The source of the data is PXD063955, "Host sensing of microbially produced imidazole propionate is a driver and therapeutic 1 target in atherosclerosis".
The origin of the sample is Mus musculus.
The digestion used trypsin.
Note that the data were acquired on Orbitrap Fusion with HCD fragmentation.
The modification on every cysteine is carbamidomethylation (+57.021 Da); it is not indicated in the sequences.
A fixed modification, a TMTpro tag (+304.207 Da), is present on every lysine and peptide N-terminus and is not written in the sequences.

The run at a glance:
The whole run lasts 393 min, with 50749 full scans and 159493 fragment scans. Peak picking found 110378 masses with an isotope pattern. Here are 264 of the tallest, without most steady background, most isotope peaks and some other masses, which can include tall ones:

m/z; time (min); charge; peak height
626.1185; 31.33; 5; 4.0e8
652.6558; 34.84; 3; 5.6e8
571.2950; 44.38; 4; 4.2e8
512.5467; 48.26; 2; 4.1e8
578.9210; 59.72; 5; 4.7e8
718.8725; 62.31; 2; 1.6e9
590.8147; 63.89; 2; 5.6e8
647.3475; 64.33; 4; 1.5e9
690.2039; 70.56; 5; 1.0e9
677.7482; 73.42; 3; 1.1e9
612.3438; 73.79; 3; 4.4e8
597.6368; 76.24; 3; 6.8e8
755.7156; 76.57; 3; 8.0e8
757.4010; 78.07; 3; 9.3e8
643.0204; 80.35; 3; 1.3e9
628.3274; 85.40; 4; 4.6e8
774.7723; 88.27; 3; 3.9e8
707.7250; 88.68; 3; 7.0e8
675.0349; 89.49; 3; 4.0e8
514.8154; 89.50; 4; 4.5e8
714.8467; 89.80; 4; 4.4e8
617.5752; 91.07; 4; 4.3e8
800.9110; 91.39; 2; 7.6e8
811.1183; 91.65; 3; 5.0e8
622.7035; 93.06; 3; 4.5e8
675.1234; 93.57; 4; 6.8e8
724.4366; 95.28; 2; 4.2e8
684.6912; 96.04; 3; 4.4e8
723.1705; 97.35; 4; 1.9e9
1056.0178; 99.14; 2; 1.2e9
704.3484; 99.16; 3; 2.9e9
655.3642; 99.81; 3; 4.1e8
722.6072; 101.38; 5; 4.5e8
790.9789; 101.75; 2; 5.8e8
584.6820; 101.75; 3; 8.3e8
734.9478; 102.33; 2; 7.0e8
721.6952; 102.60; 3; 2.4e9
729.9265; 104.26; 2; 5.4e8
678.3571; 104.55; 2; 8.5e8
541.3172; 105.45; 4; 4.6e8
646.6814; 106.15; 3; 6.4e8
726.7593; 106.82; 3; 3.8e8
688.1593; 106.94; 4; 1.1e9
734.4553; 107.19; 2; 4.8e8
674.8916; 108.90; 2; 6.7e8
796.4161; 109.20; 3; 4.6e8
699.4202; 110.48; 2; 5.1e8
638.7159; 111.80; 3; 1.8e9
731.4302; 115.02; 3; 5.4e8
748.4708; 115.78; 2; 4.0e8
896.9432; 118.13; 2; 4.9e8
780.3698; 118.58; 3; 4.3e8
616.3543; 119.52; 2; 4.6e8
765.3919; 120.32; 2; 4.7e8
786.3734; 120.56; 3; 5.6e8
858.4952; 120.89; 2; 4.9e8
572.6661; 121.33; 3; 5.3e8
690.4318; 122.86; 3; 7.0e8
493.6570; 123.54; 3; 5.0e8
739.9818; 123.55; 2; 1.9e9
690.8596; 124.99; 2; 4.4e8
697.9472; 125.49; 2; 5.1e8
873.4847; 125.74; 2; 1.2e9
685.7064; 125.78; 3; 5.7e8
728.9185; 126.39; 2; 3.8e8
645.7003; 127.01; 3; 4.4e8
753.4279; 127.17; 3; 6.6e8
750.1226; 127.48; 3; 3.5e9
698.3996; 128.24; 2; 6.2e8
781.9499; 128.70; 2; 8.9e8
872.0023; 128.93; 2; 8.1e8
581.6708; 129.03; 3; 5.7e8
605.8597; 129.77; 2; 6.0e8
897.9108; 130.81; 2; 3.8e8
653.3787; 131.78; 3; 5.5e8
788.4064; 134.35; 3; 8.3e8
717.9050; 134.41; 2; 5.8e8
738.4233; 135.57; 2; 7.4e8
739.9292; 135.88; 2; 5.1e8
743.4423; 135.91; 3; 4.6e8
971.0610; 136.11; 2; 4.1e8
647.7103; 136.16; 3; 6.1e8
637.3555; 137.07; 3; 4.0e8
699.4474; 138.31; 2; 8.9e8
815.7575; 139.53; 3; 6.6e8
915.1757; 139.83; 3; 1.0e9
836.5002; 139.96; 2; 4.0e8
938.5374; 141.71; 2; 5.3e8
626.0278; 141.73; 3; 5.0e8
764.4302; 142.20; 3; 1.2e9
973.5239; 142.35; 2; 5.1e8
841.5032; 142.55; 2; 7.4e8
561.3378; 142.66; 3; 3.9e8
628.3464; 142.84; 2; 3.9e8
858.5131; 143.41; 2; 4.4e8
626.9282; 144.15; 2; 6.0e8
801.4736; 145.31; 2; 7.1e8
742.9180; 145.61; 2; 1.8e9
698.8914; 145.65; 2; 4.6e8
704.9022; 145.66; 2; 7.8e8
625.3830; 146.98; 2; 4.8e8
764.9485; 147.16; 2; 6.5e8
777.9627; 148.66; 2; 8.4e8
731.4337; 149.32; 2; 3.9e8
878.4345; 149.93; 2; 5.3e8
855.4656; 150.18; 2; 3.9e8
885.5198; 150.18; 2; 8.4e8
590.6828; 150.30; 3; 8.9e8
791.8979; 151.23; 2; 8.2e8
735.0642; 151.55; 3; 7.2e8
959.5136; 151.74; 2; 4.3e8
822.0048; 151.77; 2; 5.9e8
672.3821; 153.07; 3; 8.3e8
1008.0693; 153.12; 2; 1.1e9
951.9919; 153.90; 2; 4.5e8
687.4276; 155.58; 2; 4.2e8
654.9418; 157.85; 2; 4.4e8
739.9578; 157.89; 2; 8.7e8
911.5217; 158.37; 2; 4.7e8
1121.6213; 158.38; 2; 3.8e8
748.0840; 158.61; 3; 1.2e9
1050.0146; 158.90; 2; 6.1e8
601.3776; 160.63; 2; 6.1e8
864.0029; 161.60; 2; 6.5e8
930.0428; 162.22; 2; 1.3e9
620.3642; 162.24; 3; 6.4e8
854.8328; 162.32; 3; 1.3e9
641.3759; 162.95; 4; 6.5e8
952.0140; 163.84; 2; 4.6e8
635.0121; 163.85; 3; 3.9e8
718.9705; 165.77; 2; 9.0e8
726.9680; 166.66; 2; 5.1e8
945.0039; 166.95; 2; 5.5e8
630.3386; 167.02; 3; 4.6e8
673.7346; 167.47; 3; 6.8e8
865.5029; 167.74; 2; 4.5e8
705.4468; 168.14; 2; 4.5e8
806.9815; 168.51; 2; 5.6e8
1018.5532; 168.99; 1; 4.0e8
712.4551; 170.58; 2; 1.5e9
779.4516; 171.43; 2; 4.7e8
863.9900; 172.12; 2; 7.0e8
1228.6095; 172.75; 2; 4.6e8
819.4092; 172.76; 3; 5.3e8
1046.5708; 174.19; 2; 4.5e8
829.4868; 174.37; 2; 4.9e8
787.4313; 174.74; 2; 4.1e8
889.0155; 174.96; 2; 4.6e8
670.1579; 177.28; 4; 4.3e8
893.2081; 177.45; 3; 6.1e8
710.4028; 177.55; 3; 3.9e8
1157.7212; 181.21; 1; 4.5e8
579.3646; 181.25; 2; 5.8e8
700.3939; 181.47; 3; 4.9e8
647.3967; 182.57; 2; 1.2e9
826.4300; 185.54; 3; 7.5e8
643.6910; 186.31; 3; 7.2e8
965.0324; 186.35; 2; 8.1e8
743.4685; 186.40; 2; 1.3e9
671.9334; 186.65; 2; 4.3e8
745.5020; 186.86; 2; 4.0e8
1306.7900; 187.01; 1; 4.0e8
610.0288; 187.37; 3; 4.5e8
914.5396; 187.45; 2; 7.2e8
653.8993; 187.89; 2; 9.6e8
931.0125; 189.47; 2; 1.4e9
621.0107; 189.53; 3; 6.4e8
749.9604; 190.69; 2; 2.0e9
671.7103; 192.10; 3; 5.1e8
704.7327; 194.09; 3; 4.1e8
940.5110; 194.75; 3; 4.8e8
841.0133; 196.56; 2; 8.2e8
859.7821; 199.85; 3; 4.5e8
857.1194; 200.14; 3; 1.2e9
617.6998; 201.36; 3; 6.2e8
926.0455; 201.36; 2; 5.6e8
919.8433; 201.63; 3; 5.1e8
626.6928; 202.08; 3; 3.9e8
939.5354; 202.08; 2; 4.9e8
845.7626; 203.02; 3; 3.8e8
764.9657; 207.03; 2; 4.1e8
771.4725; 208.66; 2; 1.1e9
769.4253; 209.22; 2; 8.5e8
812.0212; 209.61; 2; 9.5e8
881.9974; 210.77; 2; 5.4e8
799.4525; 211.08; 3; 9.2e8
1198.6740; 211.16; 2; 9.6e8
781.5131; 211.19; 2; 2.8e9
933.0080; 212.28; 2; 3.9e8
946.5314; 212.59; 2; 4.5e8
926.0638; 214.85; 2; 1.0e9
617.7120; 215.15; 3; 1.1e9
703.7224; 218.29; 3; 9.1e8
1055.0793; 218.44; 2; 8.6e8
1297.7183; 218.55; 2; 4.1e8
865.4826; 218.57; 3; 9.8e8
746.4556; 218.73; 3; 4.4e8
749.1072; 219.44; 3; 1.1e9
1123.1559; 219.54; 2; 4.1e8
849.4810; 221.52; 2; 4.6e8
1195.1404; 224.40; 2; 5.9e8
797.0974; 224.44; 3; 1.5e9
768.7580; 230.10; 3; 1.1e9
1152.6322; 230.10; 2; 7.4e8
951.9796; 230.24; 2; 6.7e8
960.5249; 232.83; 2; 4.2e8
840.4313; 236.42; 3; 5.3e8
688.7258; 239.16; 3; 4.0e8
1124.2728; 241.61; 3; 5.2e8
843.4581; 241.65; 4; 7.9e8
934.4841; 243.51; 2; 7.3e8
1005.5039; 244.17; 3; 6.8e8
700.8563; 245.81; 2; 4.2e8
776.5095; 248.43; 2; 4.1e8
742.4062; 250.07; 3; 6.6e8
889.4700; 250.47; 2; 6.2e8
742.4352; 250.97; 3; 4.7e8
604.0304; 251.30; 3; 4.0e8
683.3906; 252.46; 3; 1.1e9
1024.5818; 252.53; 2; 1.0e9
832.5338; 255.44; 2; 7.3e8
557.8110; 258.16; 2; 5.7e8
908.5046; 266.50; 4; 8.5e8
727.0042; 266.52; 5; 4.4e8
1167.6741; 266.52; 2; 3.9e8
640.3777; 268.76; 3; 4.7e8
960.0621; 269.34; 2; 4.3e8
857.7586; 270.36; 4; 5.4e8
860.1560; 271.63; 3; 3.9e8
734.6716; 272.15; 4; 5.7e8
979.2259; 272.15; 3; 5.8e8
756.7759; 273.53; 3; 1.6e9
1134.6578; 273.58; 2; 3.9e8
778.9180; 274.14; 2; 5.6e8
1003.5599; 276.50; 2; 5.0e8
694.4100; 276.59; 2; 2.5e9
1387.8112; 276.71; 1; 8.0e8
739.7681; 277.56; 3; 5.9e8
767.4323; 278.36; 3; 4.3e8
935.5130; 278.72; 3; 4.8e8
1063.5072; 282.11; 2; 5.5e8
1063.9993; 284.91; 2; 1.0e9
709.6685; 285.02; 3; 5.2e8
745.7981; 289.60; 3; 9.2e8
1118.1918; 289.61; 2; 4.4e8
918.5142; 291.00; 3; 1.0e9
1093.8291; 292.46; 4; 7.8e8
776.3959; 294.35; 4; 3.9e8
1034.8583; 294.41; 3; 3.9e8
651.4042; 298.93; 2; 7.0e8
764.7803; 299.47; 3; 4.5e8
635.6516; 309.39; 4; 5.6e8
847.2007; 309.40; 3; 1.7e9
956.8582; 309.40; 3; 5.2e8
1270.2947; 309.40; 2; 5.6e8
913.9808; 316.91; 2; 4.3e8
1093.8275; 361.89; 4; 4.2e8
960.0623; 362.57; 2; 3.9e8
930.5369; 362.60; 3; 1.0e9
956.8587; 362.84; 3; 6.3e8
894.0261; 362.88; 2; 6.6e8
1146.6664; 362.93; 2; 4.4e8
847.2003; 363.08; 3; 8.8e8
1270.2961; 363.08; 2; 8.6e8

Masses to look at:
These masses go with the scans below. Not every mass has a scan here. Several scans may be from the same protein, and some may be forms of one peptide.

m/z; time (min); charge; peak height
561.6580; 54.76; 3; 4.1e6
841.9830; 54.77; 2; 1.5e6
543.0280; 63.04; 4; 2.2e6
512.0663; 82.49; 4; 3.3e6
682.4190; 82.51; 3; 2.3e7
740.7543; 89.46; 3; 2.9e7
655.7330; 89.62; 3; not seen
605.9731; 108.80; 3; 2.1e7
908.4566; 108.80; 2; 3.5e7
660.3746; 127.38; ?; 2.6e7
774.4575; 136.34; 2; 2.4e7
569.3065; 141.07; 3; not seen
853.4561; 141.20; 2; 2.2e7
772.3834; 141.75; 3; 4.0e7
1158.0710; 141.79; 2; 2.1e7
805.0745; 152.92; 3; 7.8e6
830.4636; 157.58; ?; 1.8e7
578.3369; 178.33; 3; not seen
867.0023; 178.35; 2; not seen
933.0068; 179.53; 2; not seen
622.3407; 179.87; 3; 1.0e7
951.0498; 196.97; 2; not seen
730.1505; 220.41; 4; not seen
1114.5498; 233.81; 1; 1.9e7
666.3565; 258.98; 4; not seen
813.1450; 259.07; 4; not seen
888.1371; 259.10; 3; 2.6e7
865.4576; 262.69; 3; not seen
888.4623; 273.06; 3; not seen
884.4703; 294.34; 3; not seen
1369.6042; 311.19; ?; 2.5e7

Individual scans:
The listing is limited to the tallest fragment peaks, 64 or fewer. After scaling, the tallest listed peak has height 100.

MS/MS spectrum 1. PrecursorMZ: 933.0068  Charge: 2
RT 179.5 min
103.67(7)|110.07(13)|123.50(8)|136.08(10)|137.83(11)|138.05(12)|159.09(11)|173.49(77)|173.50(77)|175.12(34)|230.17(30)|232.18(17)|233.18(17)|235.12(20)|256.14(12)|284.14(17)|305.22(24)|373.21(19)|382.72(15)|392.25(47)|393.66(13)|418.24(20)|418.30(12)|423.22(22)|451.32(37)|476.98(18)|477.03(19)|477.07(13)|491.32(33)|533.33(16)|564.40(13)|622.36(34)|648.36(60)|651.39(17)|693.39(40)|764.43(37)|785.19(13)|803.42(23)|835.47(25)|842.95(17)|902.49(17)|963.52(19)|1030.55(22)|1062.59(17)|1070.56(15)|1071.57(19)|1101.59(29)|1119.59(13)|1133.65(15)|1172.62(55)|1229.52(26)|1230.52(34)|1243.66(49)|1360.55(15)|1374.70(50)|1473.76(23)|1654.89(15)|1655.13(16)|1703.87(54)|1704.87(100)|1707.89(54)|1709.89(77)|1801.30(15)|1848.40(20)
First choice: SVMAAAQVAGLNCLR (secure)
Protein: Heat shock 70 kDa protein 4L (Hspa4l, P48722)
Annotated peaks: 175.12: y1; 803.42: y7; 902.49: y8; 1030.55: y9; 1101.59: y10; 1172.62: y11; 1243.66: y12; 1374.70: y13; 1473.76: y14; 392.25: b1; 491.32: b2; 622.36: b3; 693.39: b4; 764.43: b5; 835.47: b6; 963.52: b7; 1062.59: b8; 1133.65: b9; 305.22: intact tag

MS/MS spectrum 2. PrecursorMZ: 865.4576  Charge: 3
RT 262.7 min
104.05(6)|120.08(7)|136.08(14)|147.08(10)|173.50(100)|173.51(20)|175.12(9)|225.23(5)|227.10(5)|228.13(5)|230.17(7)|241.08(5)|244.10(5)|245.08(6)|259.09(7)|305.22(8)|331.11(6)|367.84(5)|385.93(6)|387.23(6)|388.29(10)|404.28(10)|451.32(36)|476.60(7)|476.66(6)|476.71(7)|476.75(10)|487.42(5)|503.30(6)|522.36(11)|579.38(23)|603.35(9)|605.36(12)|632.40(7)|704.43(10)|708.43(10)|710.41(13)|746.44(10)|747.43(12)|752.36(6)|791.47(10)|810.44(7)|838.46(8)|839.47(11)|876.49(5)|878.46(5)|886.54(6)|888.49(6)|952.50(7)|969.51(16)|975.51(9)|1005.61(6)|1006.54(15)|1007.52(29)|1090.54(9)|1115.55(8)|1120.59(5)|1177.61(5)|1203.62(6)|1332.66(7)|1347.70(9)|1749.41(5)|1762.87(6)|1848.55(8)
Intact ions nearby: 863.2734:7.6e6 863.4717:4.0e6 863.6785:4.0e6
First choice: SVNVSLTQEELDSGLDELSVR (probable)
Protein: PALM2-AKAP2 fusion protein (Pakap, O54931)
Annotated peaks: 175.12: y1; 603.35: y5; 888.49: y8; 975.51: y9; 1090.54: y10; 1203.62: y11; 1332.66: y12; 605.36: b3; 704.43: b4; 791.47: b5; 1005.61: b7; 886.54: b6-H2O; 305.22: intact tag

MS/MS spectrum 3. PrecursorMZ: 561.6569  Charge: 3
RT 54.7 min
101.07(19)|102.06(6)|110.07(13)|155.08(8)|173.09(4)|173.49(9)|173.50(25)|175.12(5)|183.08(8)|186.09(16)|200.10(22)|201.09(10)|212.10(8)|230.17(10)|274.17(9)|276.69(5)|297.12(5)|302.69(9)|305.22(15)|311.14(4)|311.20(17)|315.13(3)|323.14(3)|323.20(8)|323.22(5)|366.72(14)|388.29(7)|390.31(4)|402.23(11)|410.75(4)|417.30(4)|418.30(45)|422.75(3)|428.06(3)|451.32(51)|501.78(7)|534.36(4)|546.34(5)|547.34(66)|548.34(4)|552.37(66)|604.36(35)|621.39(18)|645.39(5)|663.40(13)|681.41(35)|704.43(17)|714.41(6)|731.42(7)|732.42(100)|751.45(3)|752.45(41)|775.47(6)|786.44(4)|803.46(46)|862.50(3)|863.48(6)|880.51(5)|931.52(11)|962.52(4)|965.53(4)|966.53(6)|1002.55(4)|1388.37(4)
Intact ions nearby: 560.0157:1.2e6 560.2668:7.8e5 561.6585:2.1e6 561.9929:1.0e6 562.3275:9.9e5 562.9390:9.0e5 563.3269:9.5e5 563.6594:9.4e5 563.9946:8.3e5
First choice: LEGQAQAETK (secure)
Protein: Pescadillo homolog (Pes1, Q9EQ61)
Annotated peaks: 451.32: y1; 552.37: y2; 276.69: y2++; 681.41: y3; 752.45: y4; 880.51: y5; 418.30: b1; 547.34: b2; 604.36: b3; 732.42: b4; 803.46: b5; 931.52: b6; 1002.55: b7; 534.36: y2-H2O; 663.40: y3-H2O; 862.50: y5-H2O; 863.48: y5-NH3; 714.41: b4-H2O; 786.44: b5-NH3; 390.31: a1; 704.43: a4; 775.47: a5; 173.09: int(AE-CO); 183.08: int(AE-H2O); 186.09: int(GQ); 200.10: int(QA); 201.09: int(AE); 297.12: int(EGQ-H2O); 315.13: int(EGQ); 101.07: imm(Q); 102.06: imm(E); 305.22: intact tag

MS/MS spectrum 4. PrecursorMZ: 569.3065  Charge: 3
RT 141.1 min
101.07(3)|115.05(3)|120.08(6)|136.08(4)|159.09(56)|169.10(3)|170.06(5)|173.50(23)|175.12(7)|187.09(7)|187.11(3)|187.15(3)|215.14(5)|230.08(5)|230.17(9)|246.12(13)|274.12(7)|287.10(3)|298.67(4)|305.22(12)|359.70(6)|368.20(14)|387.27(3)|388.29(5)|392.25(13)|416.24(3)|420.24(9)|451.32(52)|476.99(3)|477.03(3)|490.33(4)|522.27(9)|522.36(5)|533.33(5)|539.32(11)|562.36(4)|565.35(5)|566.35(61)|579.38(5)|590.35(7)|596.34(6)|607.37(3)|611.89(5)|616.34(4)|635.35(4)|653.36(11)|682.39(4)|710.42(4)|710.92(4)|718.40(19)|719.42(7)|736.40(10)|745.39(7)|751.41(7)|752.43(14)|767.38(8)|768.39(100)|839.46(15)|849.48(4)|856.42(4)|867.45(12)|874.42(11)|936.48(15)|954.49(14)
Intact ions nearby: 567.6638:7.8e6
First choice: SFGGDVSWDK (secure)
Protein: Pescadillo homolog (Pes1, Q9EQ61)
Annotated peaks: 451.32: y1; 566.35: y2; 752.43: y3; 839.46: y4; 392.25: b1; 539.32: b2; 596.34: b3; 653.36: b4; 768.39: b5; 867.45: b6; 954.49: b7; 368.20: y3-NH3++; 635.35: b4-H2O; 936.48: b7-H2O; 115.05: int(GG); 169.10: int(VS-H2O); 187.11: int(VS); 230.08: int(GGD); 246.12: int(SW-CO); 274.12: int(SW); 120.08: imm(F); 159.09: imm(W); 305.22: intact tag

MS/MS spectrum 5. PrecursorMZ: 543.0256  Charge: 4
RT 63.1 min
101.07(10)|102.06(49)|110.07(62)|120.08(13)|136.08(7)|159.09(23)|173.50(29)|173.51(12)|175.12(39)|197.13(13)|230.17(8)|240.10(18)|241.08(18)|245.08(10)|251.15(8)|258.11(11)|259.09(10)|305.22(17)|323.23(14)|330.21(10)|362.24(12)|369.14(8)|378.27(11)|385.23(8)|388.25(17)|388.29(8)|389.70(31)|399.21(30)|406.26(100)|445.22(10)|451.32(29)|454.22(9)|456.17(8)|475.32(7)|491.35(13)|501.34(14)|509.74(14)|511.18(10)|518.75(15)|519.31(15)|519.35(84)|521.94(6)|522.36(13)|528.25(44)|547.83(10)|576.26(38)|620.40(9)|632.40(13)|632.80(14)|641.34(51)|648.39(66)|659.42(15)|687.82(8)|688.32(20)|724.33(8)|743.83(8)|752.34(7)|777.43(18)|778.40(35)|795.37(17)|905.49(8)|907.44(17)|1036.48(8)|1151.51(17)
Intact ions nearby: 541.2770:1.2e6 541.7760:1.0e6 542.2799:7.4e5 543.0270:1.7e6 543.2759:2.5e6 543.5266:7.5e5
First choice: TIEEQLDEEHLESHR (secure)
Protein: PALM2-AKAP2 fusion protein (Pakap, O54931)
Annotated peaks: 175.12: y1; 399.21: y3; 528.25: y4; 641.34: y5; 778.40: y6; 389.70: y6++; 907.44: y7; 454.22: y7++; 1036.48: y8; 518.75: y8++; 1151.51: y9; 576.26: y9++; 632.80: y10++; 406.26: b1; 519.35: b2; 648.39: b3; 777.43: b4; 905.49: b5; 445.22: y7-H2O++; 509.74: y8-H2O++; 687.82: y11-H2O++; 688.32: y11-NH3++; 752.34: y12-H2O++; 501.34: b2-H2O; 378.27: a1; 491.35: a2; 620.40: a3; 240.10: int(EQ-H2O); 241.08: int(EE-H2O); 245.08: int(DE); 251.15: int(HL); 258.11: int(EQ); 259.09: int(EE); 511.18: int(DEEH); 101.07: imm(Q); 102.06: imm(E); 110.07: imm(H); 305.22: intact tag

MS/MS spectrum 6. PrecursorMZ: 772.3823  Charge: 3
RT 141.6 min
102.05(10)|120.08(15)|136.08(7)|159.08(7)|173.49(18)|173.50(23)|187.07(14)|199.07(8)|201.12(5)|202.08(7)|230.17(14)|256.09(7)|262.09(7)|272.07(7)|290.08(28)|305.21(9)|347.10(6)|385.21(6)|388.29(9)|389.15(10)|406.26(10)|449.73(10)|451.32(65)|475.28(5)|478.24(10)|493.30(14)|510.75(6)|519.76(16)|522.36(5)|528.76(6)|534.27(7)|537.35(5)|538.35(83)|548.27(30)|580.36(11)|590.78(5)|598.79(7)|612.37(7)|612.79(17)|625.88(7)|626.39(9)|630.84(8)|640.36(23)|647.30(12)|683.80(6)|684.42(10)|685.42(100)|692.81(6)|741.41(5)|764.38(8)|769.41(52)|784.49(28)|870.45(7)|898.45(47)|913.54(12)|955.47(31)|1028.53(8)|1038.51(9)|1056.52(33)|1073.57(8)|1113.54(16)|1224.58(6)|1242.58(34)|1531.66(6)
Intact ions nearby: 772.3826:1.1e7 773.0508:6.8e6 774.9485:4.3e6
First choice: TSFEEGTGECEVFSK (secure)
Protein: Heat shock 70 kDa protein 4L (Hspa4l, P48722)
Annotated peaks: 451.32: y1; 538.35: y2; 685.42: y3; 784.49: y4; 913.54: y5; 1073.57: y6; 406.26: b1; 493.30: b2; 640.36: b3; 769.41: b4; 898.45: b5; 955.47: b6; 1056.52: b7; 1113.54: b8; 1242.58: b9; 1531.66: b11; 475.28: b2-H2O; 1038.51: b7-H2O; 1224.58: b9-H2O; 612.37: a3; 741.41: a4; 870.45: a5; 1028.53: a7; 159.08: int(GT); 187.07: int(EG); 262.09: int(EC-CO); 272.07: int(EC-H2O); 290.08: int(EC); 347.10: int(GEC); 389.15: int(CEV); 102.05: imm(E); 120.08: imm(F); 305.21: intact tag

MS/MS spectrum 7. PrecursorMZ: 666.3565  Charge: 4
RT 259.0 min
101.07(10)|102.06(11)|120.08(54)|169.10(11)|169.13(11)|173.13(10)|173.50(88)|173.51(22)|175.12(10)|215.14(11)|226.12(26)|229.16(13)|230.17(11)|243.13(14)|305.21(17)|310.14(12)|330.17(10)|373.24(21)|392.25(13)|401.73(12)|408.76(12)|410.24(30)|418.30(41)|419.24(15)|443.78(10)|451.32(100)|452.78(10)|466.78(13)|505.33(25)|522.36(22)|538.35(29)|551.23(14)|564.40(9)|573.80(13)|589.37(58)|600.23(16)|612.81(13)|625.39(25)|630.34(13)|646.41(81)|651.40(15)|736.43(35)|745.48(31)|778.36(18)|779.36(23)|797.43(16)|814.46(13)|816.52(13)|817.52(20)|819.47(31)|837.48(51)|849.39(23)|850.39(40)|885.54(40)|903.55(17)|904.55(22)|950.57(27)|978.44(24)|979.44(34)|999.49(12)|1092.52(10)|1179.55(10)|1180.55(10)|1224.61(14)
First choice: IGNFTIQNVFPQSDGDSSK (secure)
Protein: Heat shock 70 kDa protein 4L (Hspa4l, P48722)
Annotated peaks: 451.32: y1; 538.35: y2; 625.39: y3; 797.43: y5; 999.49: y7; 1224.61: y9; 612.81: y9++; 418.30: b1; 589.37: b3; 736.43: b4; 837.48: b5; 950.57: b6; 819.47: b5-H2O; 600.23: int(PQSDGD); 101.07: imm(Q); 120.08: imm(F); 305.21: intact tag
Probably co-isolated: ILDVASLEALNECSR, 3+, precursor 665.36. Ions: 175.12: y1; 551.23: y4; 646.41: b3; 745.48: b4; 778.36: y6; 816.52: b5; 849.39: y7; 903.55: b6; 978.44: y8

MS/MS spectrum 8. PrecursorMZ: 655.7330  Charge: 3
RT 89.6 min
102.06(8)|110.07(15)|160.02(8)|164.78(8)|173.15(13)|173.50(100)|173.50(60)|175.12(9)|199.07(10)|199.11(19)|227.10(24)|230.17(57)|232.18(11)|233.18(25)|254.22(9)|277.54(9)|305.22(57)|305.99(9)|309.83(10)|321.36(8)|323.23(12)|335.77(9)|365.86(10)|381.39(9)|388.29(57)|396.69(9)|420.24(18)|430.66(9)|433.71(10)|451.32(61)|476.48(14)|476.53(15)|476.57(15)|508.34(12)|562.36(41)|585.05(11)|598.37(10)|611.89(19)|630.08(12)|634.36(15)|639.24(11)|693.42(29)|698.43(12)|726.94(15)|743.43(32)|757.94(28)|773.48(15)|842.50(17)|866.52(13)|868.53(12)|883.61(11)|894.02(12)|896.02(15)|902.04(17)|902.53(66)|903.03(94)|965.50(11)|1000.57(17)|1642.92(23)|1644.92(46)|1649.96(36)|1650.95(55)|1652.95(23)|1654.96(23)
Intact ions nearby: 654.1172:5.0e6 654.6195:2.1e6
First choice: DKLGTVYEK (secure)
Protein: Heat shock 70 kDa protein 4L (Hspa4l, P48722)
Annotated peaks: 451.32: y1; 743.43: y3; 842.50: y4; 1000.57: y6; 773.48: y8++; 420.24: b1; 562.36: b5++; 611.89: b6++; 693.42: b7++; 757.94: b8++; 102.06: imm(E); 305.22: intact tag

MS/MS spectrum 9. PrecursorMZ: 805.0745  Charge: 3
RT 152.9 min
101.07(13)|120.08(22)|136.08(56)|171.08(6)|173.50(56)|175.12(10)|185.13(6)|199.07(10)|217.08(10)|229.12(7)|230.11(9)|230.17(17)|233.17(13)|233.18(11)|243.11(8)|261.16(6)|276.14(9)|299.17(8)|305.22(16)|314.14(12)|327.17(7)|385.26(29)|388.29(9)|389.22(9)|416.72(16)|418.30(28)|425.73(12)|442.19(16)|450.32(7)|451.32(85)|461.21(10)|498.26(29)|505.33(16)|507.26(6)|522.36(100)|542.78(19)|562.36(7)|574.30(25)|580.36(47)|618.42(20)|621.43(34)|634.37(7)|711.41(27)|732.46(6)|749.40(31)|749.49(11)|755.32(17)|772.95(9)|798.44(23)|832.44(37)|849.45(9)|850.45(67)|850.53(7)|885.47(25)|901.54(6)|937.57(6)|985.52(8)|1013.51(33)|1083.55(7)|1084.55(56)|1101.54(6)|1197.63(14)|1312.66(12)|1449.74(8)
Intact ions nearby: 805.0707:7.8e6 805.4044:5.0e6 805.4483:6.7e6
First choice: ISEDTYALDSESSMEK (probable)
Protein: Pescadillo homolog (Pes1, Q9EQ61)
Annotated peaks: 451.32: y1; 580.36: y2; 711.41: y3; 798.44: y4; 885.47: y5; 1101.54: y7; 418.30: b1; 505.33: b2; 634.37: b3; 749.40: b4; 850.45: b5; 1013.51: b6; 1084.55: b7; 1197.63: b8; 1312.66: b9; 562.36: y2-H2O; 832.44: b5-H2O; 985.52: a6; 185.13: int(AL); 199.07: int(SE-H2O); 217.08: int(SE); 229.12: int(LD); 136.08: imm(Y); 305.22: intact tag

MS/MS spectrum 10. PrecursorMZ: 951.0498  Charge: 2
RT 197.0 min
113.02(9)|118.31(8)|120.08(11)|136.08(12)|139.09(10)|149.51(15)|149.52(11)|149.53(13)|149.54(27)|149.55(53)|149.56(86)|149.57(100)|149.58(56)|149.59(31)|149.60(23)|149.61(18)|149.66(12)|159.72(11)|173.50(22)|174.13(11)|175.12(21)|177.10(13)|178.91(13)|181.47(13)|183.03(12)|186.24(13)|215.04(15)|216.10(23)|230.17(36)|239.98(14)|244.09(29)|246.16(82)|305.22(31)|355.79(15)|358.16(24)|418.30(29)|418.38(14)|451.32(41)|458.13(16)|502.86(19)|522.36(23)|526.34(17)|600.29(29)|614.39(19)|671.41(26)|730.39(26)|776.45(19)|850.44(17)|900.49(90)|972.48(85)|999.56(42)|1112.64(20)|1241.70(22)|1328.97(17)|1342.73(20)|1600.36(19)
First choice: no confident match

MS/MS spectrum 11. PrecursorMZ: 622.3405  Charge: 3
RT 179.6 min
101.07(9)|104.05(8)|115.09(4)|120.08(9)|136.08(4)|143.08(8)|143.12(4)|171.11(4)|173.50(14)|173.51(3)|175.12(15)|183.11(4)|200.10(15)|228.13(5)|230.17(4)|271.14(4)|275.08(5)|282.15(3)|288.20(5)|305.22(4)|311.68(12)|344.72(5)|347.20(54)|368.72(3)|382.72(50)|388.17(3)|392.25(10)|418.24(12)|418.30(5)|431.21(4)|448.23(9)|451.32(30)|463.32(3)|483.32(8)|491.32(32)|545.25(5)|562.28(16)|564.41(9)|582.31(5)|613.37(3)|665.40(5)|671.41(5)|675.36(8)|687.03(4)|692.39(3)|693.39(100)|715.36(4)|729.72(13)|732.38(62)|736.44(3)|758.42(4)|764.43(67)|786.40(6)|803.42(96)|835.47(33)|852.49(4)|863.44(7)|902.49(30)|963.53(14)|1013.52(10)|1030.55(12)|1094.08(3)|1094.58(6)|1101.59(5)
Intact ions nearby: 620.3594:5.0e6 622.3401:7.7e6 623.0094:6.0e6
The same neutral mass as scan 1, at another charge and at about the same time. The peaks in common include scan 1's b5, b6, b7, y1, y7, y8, y9 and y10.
First choice: SVMAAAQVAGLNCLR (secure)
Protein: Heat shock 70 kDa protein 4L (Hspa4l, P48722)
Annotated peaks: 175.12: y1; 288.20: y2; 448.23: y3; 562.28: y4; 675.36: y5; 732.38: y6; 803.42: y7; 902.49: y8; 1030.55: y9; 1101.59: y10; 392.25: b1; 491.32: b2; 693.39: b4; 764.43: b5; 835.47: b6; 963.53: b7; 431.21: y3-NH3; 545.25: y4-NH3; 715.36: y6-NH3; 786.40: y7-NH3; 1013.52: y9-NH3; 463.32: a2; 665.40: a4; 736.44: a5; 115.09: int(AA-CO); 143.08: int(AA); 143.12: int(VA-CO); 171.11: int(VA); 200.10: int(AQ); 228.13: int(QV); 271.14: int(AAQ); 275.08: int(NC); 388.17: int(LNC); 101.07: imm(Q); 104.05: imm(M); 305.22: intact tag

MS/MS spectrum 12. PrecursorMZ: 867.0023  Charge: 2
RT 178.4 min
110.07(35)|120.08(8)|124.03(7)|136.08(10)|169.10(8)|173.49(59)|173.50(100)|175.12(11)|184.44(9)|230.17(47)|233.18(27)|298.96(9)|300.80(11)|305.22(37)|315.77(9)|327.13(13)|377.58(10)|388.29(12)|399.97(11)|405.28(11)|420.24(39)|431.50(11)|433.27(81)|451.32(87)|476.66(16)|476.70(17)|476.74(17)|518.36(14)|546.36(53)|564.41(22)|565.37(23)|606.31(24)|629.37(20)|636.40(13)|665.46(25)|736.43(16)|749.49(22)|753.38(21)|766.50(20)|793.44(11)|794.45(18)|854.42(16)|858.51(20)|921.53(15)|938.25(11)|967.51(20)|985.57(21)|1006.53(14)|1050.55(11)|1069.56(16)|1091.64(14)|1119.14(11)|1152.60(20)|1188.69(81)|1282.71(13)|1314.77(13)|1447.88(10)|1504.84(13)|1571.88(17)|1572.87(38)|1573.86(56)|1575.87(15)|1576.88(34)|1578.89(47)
First choice: DGEFTLTTLK (secure)
Protein: PALM2-AKAP2 fusion protein (Pakap, O54931)
Annotated peaks: 451.32: y1; 564.41: y2; 665.46: y3; 766.50: y4; 420.24: b1; 606.31: b3; 753.38: b4; 854.42: b5; 967.51: b6; 1050.55: b7-H2O; 120.08: imm(F); 305.22: intact tag

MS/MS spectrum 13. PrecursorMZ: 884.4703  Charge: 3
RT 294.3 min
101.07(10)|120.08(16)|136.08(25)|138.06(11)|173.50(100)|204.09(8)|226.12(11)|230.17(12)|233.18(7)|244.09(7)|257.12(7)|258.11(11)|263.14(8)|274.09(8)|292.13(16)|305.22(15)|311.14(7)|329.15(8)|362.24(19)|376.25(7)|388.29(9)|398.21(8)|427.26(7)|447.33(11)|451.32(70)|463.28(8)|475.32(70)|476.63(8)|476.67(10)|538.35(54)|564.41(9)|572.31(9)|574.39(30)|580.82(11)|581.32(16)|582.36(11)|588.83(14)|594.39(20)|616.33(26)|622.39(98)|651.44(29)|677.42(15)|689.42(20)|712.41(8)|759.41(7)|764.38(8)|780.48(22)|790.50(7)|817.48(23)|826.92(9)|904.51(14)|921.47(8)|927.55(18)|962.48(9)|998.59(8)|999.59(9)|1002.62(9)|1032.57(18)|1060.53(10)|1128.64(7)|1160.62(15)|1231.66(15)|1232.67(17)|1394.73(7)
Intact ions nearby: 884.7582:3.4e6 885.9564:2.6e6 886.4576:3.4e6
First choice: unknown

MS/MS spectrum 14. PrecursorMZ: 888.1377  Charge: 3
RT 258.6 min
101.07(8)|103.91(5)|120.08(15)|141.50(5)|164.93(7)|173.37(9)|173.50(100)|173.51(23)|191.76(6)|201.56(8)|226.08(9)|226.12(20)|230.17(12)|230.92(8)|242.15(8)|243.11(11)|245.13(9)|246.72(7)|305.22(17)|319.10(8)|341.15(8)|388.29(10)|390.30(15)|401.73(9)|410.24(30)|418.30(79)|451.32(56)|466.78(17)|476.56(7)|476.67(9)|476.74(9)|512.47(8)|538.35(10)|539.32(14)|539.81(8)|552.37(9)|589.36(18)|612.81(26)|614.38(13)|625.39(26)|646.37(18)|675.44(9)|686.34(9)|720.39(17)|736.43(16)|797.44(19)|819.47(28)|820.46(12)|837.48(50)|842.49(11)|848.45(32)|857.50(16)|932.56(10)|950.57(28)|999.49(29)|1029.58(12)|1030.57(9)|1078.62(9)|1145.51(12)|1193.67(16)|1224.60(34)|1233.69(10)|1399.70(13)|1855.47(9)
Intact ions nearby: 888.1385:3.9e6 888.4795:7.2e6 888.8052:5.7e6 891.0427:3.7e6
Same neutral mass as scan 7, in a different charge state and at about the same time. The peaks in common include that scan's b6, y1, y2, y3, y5, y7, y9 and y9++.
First choice: IGNFTIQNVFPQSDGDSSK (secure)
Protein: Heat shock 70 kDa protein 4L (Hspa4l, P48722)
Annotated peaks: 451.32: y1; 538.35: y2; 625.39: y3; 797.44: y5; 999.49: y7; 1224.60: y9; 612.81: y9++; 686.34: y10++; 418.30: b1; 589.36: b3; 736.43: b4; 837.48: b5; 950.57: b6; 1078.62: b7; 819.47: b5-H2O; 820.46: b5-NH3; 932.56: b6-H2O; 390.30: a1; 226.12: int(PQ); 242.15: int(IQ); 243.11: int(QN); 245.13: int(FP); 101.07: imm(Q); 120.08: imm(F); 305.22: intact tag

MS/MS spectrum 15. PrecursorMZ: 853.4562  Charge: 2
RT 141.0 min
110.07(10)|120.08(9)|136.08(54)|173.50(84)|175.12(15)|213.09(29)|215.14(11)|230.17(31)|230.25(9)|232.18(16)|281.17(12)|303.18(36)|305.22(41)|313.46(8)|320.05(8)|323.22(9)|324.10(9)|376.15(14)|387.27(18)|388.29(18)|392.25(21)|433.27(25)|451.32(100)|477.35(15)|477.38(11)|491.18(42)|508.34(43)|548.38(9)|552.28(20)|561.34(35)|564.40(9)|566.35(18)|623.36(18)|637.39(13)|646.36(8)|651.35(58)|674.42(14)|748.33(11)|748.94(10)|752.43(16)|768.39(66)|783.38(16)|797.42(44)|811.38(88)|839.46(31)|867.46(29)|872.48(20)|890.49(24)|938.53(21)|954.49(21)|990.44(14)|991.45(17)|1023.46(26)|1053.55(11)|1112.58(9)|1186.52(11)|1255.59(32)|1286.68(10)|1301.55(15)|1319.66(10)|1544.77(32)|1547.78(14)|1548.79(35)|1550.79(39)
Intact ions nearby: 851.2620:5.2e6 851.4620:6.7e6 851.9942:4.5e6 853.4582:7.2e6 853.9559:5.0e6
Same neutral mass as scan 4, at another charge and at about the same time. Recurring here: that scan's b1, b5, b6, b7, y1, y2, y3 and y4.
First choice: SFGGDVSWDK (secure)
Protein: Pescadillo homolog (Pes1, Q9EQ61)
Annotated peaks: 451.32: y1; 566.35: y2; 752.43: y3; 839.46: y4; 938.53: y5; 1053.55: y6; 392.25: b1; 768.39: b5; 867.46: b6; 954.49: b7; 1255.59: b9; 120.08: imm(F); 305.22: intact tag

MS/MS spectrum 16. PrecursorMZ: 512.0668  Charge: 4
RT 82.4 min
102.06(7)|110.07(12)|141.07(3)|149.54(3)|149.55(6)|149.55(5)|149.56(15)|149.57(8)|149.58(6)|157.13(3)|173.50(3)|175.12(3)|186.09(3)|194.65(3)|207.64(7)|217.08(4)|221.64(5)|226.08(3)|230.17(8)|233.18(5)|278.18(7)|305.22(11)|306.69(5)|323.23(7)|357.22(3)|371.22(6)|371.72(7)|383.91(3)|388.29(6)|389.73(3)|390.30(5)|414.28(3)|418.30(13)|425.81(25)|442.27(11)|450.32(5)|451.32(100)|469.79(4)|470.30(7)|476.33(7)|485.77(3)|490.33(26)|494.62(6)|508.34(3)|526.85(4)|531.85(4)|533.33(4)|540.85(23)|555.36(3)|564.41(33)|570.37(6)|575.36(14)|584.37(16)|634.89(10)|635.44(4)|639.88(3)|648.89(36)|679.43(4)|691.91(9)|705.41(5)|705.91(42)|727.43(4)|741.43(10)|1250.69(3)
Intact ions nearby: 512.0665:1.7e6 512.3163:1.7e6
First choice: LKETSENALK (secure)
Protein: Heat shock 70 kDa protein 4L (Hspa4l, P48722)
Annotated peaks: 451.32: y1; 564.41: y2; 635.44: y3; 418.30: b1; 425.81: b2++; 490.33: b3++; 540.85: b4++; 584.37: b5++; 648.89: b6++; 705.91: b7++; 741.43: b8++; 531.85: b4-H2O++; 575.36: b5-H2O++; 639.88: b6-H2O++; 390.30: a1; 186.09: int(NA); 217.08: int(SE); 102.06: imm(E); 305.22: intact tag

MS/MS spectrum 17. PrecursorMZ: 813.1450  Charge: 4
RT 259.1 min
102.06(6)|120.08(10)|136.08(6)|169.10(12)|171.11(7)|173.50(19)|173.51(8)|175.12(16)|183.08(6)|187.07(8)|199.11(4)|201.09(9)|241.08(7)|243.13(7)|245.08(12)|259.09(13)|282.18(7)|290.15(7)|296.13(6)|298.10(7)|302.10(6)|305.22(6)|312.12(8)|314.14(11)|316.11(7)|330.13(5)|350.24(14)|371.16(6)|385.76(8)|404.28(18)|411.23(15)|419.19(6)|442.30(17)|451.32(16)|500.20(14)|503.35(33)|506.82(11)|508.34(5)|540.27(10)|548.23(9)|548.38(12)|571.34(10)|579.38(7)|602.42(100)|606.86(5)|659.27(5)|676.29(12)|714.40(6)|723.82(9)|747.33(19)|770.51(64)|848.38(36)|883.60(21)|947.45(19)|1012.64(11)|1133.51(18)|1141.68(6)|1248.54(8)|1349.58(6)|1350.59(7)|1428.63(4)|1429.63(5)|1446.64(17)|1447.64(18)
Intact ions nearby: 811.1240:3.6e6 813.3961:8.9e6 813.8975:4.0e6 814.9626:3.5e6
First choice: VVVPAIEEAEADEFPTDGEVTAQEEDR (secure)
Protein: Pescadillo homolog (Pes1, Q9EQ61)
Annotated peaks: 175.12: y1; 290.15: y2; 419.19: y3; 548.23: y4; 676.29: y5; 747.33: y6; 848.38: y7; 947.45: y8; 1133.51: y10; 1248.54: y11; 1349.58: y12; 1446.64: y13; 723.82: y13++; 404.28: b1; 503.35: b2; 602.42: b3; 770.51: b5; 883.60: b6; 1012.64: b7; 1141.68: b8; 659.27: y5-NH3; 1428.63: y13-H2O; 169.10: int(PA); 171.11: int(PT-CO); 183.08: int(EA-H2O); 187.07: int(AD); 199.11: int(PT); 201.09: int(EA); 241.08: int(EE-H2O); 243.13: int(IE); 245.08: int(DE); 259.09: int(EE); 282.18: int(PAI); 296.13: int(PTD-H2O); 298.10: int(EAD-H2O); 302.10: int(DGE); 312.12: int(EEA-H2O); 314.14: int(PTD); 316.11: int(EAD); 330.13: int(EEA); 371.16: int(PTDG); 411.23: int(PAIE); 500.20: int(PTDGE); 540.27: int(PAIEE); 102.06: imm(E); 120.08: imm(F); 305.22: intact tag; 1350.59: y12 iso1; 1429.63: y13-H2O iso1; 1447.64: y13 iso1

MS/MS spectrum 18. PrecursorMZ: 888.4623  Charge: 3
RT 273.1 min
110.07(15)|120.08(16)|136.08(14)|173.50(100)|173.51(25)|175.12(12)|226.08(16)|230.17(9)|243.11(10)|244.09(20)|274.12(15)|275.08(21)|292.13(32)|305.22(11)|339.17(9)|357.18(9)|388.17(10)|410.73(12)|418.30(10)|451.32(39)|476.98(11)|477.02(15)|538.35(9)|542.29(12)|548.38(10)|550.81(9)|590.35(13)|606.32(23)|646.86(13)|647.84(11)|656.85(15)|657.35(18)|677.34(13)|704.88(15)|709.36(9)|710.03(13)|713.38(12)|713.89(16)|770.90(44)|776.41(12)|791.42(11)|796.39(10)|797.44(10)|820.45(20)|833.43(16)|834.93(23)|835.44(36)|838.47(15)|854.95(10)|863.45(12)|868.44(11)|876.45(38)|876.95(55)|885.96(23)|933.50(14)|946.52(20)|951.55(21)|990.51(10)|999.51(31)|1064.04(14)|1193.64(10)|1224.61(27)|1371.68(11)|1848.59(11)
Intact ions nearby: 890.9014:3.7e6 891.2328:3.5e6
Compared with scan 7, this peptide measures about 0.97 Da heavier. Shared peaks include that scan's b1, y1, y2, y5 and y9. Moved by the same mass: scan 7's b3 to 590.35, b5 to 838.47, b6 to 951.55.
First choice: IGN[+0.9840]FTIQNVFPQSDGDSSK (secure)
Protein: Heat shock 70 kDa protein 4L (Hspa4l, P48722)
Annotated peaks: 451.32: y1; 538.35: y2; 797.44: y5; 1224.61: y9; 1371.68: y10; 418.30: b1; 590.35: b3; 838.47: b5; 951.55: b6; 1193.64: b8; 677.34: y10-H2O++; 820.45: b5-H2O; 120.08: imm(F); 305.22: intact tag

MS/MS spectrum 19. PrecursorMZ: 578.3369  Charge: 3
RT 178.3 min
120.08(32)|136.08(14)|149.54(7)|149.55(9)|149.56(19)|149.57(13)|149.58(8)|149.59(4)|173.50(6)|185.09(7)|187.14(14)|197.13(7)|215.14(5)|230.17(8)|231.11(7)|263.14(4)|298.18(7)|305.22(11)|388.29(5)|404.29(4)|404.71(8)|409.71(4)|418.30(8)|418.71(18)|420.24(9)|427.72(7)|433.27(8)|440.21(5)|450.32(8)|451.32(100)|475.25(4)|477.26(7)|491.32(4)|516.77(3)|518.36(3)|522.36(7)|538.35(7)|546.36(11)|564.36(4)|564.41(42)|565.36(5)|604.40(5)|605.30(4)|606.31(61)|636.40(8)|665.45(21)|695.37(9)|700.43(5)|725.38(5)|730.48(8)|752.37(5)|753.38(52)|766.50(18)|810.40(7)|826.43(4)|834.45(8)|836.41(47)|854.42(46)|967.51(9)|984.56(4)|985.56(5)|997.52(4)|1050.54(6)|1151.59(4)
The same neutral mass as scan 12, in a different charge state and at about the same time. Shared peaks include that scan's b3, b4, b5, b6, y1, y2, y3 and y4.
First choice: DGEFTLTTLK (secure)
Protein: PALM2-AKAP2 fusion protein (Pakap, O54931)
Annotated peaks: 451.32: y1; 564.41: y2; 665.45: y3; 766.50: y4; 564.36: y7++; 420.24: b1; 477.26: b2; 606.31: b3; 753.38: b4; 854.42: b5; 967.51: b6; 836.41: b5-H2O; 1050.54: b7-H2O; 1151.59: b8-H2O; 725.38: a4; 826.43: a5; 187.14: int(TL-CO); 197.13: int(TL-H2O); 215.14: int(TL); 120.08: imm(F); 305.22: intact tag

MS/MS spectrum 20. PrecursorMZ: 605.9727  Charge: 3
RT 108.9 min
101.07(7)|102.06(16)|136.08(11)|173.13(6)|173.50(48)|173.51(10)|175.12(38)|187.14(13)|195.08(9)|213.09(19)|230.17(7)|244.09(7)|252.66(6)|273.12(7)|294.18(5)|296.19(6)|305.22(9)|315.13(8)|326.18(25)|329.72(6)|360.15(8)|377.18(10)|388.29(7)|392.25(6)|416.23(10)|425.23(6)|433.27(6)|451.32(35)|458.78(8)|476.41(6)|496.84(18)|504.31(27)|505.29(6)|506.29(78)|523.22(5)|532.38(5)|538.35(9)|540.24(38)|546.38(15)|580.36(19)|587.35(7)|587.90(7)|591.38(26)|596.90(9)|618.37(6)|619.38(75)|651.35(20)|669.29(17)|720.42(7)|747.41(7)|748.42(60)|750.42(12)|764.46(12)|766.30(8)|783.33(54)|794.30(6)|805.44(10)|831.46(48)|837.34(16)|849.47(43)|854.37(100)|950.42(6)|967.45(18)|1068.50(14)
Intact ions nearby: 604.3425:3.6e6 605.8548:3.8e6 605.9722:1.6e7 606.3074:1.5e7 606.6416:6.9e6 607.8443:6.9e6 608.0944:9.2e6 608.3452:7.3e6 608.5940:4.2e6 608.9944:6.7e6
First choice: SGGIETIANEYSDR (secure)
Protein: Heat shock 70 kDa protein 4L (Hspa4l, P48722)
Annotated peaks: 175.12: y1; 377.18: y3; 540.24: y4; 669.29: y5; 783.33: y6; 854.37: y7; 967.45: y8; 1068.50: y9; 392.25: b1; 506.29: b3; 619.38: b4; 748.42: b5; 849.47: b6; 273.12: y2-NH3; 360.15: y3-NH3; 523.22: y4-NH3; 766.30: y6-NH3; 837.34: y7-NH3; 950.42: y8-NH3; 831.46: b6-H2O; 591.38: a4; 720.42: a5; 244.09: int(NE); 315.13: int(ANE); 102.06: imm(E); 136.08: imm(Y); 305.22: intact tag

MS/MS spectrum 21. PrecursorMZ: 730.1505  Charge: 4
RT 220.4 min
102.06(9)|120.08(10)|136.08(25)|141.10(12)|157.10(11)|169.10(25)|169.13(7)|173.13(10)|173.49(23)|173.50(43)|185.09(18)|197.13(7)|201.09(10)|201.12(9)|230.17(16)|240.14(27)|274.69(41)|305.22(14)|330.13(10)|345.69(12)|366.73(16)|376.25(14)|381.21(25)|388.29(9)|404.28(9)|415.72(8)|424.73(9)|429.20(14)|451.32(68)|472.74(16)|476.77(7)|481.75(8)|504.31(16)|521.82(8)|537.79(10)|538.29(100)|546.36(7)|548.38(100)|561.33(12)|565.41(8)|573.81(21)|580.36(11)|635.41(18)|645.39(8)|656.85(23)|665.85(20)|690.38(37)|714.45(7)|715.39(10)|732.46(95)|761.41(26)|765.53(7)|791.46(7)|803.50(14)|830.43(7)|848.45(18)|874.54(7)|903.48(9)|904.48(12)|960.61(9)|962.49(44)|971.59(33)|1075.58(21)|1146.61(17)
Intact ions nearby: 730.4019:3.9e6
First choice: AQGEASNLATTVAEEVAPAAPSPK (secure)
Protein: Armadillo repeat-containing X-linked protein 2 (Armcx2, Q6A058)
Annotated peaks: 451.32: y1; 548.38: y2; 274.69: y2++; 635.41: y3; 732.46: y4; 366.73: y4++; 803.50: y5; 874.54: y6; 971.59: y7; 521.82: y8++; 376.25: b1; 504.31: b2; 561.33: b3; 690.38: b4; 761.41: b5; 848.45: b6; 962.49: b7; 1075.58: b8; 1146.61: b9; 714.45: y4-H2O; 830.43: b6-H2O; 141.10: int(AP-CO); 157.10: int(PS-CO); 169.10: int(AP); 173.13: int(TV-CO); 185.09: int(PS); 201.09: int(EA); 201.12: int(TV); 240.14: int(APA); 330.13: int(AEE); 429.20: int(VAEE); 102.06: imm(E); 305.22: intact tag

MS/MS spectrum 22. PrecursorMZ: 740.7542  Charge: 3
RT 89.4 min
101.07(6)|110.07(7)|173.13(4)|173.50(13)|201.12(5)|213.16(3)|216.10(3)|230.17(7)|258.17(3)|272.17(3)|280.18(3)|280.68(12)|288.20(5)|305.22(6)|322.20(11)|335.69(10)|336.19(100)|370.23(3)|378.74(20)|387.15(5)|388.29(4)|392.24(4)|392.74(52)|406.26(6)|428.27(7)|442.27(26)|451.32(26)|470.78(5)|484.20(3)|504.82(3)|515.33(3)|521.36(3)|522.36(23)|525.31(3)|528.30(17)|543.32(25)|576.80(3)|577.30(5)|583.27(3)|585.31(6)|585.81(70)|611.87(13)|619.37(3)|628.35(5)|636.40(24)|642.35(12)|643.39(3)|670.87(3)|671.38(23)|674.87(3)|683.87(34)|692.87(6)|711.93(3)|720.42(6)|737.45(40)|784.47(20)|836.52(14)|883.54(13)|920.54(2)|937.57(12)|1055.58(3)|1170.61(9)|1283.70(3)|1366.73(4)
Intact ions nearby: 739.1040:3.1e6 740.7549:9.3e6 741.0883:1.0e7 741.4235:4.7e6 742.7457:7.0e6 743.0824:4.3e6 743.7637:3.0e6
First choice: no peptide assigned

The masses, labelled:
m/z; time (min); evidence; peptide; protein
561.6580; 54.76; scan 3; LEGQAQAETK; Pes1
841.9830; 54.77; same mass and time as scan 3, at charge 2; LEGQAQAETK; Pes1
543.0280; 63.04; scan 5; TIEEQLDEEHLESHR; Pakap
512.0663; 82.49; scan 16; LKETSENALK; Hspa4l
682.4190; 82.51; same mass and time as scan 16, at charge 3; LKETSENALK; Hspa4l
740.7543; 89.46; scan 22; unlabelled; -
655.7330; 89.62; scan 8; DKLGTVYEK; Hspa4l
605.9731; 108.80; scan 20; SGGIETIANEYSDR; Hspa4l
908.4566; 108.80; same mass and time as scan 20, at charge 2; SGGIETIANEYSDR; Hspa4l
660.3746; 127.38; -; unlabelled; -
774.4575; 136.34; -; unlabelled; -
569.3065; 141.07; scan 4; SFGGDVSWDK; Pes1
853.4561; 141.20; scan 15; SFGGDVSWDK; Pes1
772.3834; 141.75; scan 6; TSFEEGTGECEVFSK; Hspa4l
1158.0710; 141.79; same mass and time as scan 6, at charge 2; TSFEEGTGECEVFSK; Hspa4l
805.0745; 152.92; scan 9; ISEDTYALDSESSMEK; Pes1
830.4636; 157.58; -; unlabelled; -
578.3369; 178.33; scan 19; DGEFTLTTLK; Pakap
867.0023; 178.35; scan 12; DGEFTLTTLK; Pakap
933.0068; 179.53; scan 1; SVMAAAQVAGLNCLR; Hspa4l
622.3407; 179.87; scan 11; SVMAAAQVAGLNCLR; Hspa4l
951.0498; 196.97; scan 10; unlabelled; -
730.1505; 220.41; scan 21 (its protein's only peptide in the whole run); AQGEASNLATTVAEEVAPAAPSPK; Armcx2 (rests on one peptide)
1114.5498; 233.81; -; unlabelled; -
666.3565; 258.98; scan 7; IGNFTIQNVFPQSDGDSSK; Hspa4l
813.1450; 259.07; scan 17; VVVPAIEEAEADEFPTDGEVTAQEEDR; Pes1
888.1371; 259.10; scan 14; IGNFTIQNVFPQSDGDSSK; Hspa4l
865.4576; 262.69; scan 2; SVNVSLTQEELDSGLDELSVR; Pakap
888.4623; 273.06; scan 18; IGN[+0.9840]FTIQNVFPQSDGDSSK; Hspa4l
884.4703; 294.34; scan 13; unlabelled; -
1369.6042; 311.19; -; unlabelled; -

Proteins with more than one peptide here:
- Scans 1, 6, 7, 8, 11, 14, 16, 18 and 20: 6 peptides of Heat shock 70 kDa protein 4L (Hspa4l, P48722). These scans cover residues 20-33, 125-134, 155-169, 408-422, 459-477 and 633-641 of its 838 residues.
- Scans 2, 5, 12 and 19: 3 peptides of PALM2-AKAP2 fusion protein (Pakap, O54931). These scans cover residues 361-370, 445-459 and 678-698 of its 1089 residues.
- Scans 3, 4, 9, 15 and 17: 4 peptides of Pescadillo homolog (Pes1, Q9EQ61). These scans cover residues 250-275, 286-312 and 348-357 of its 584 residues.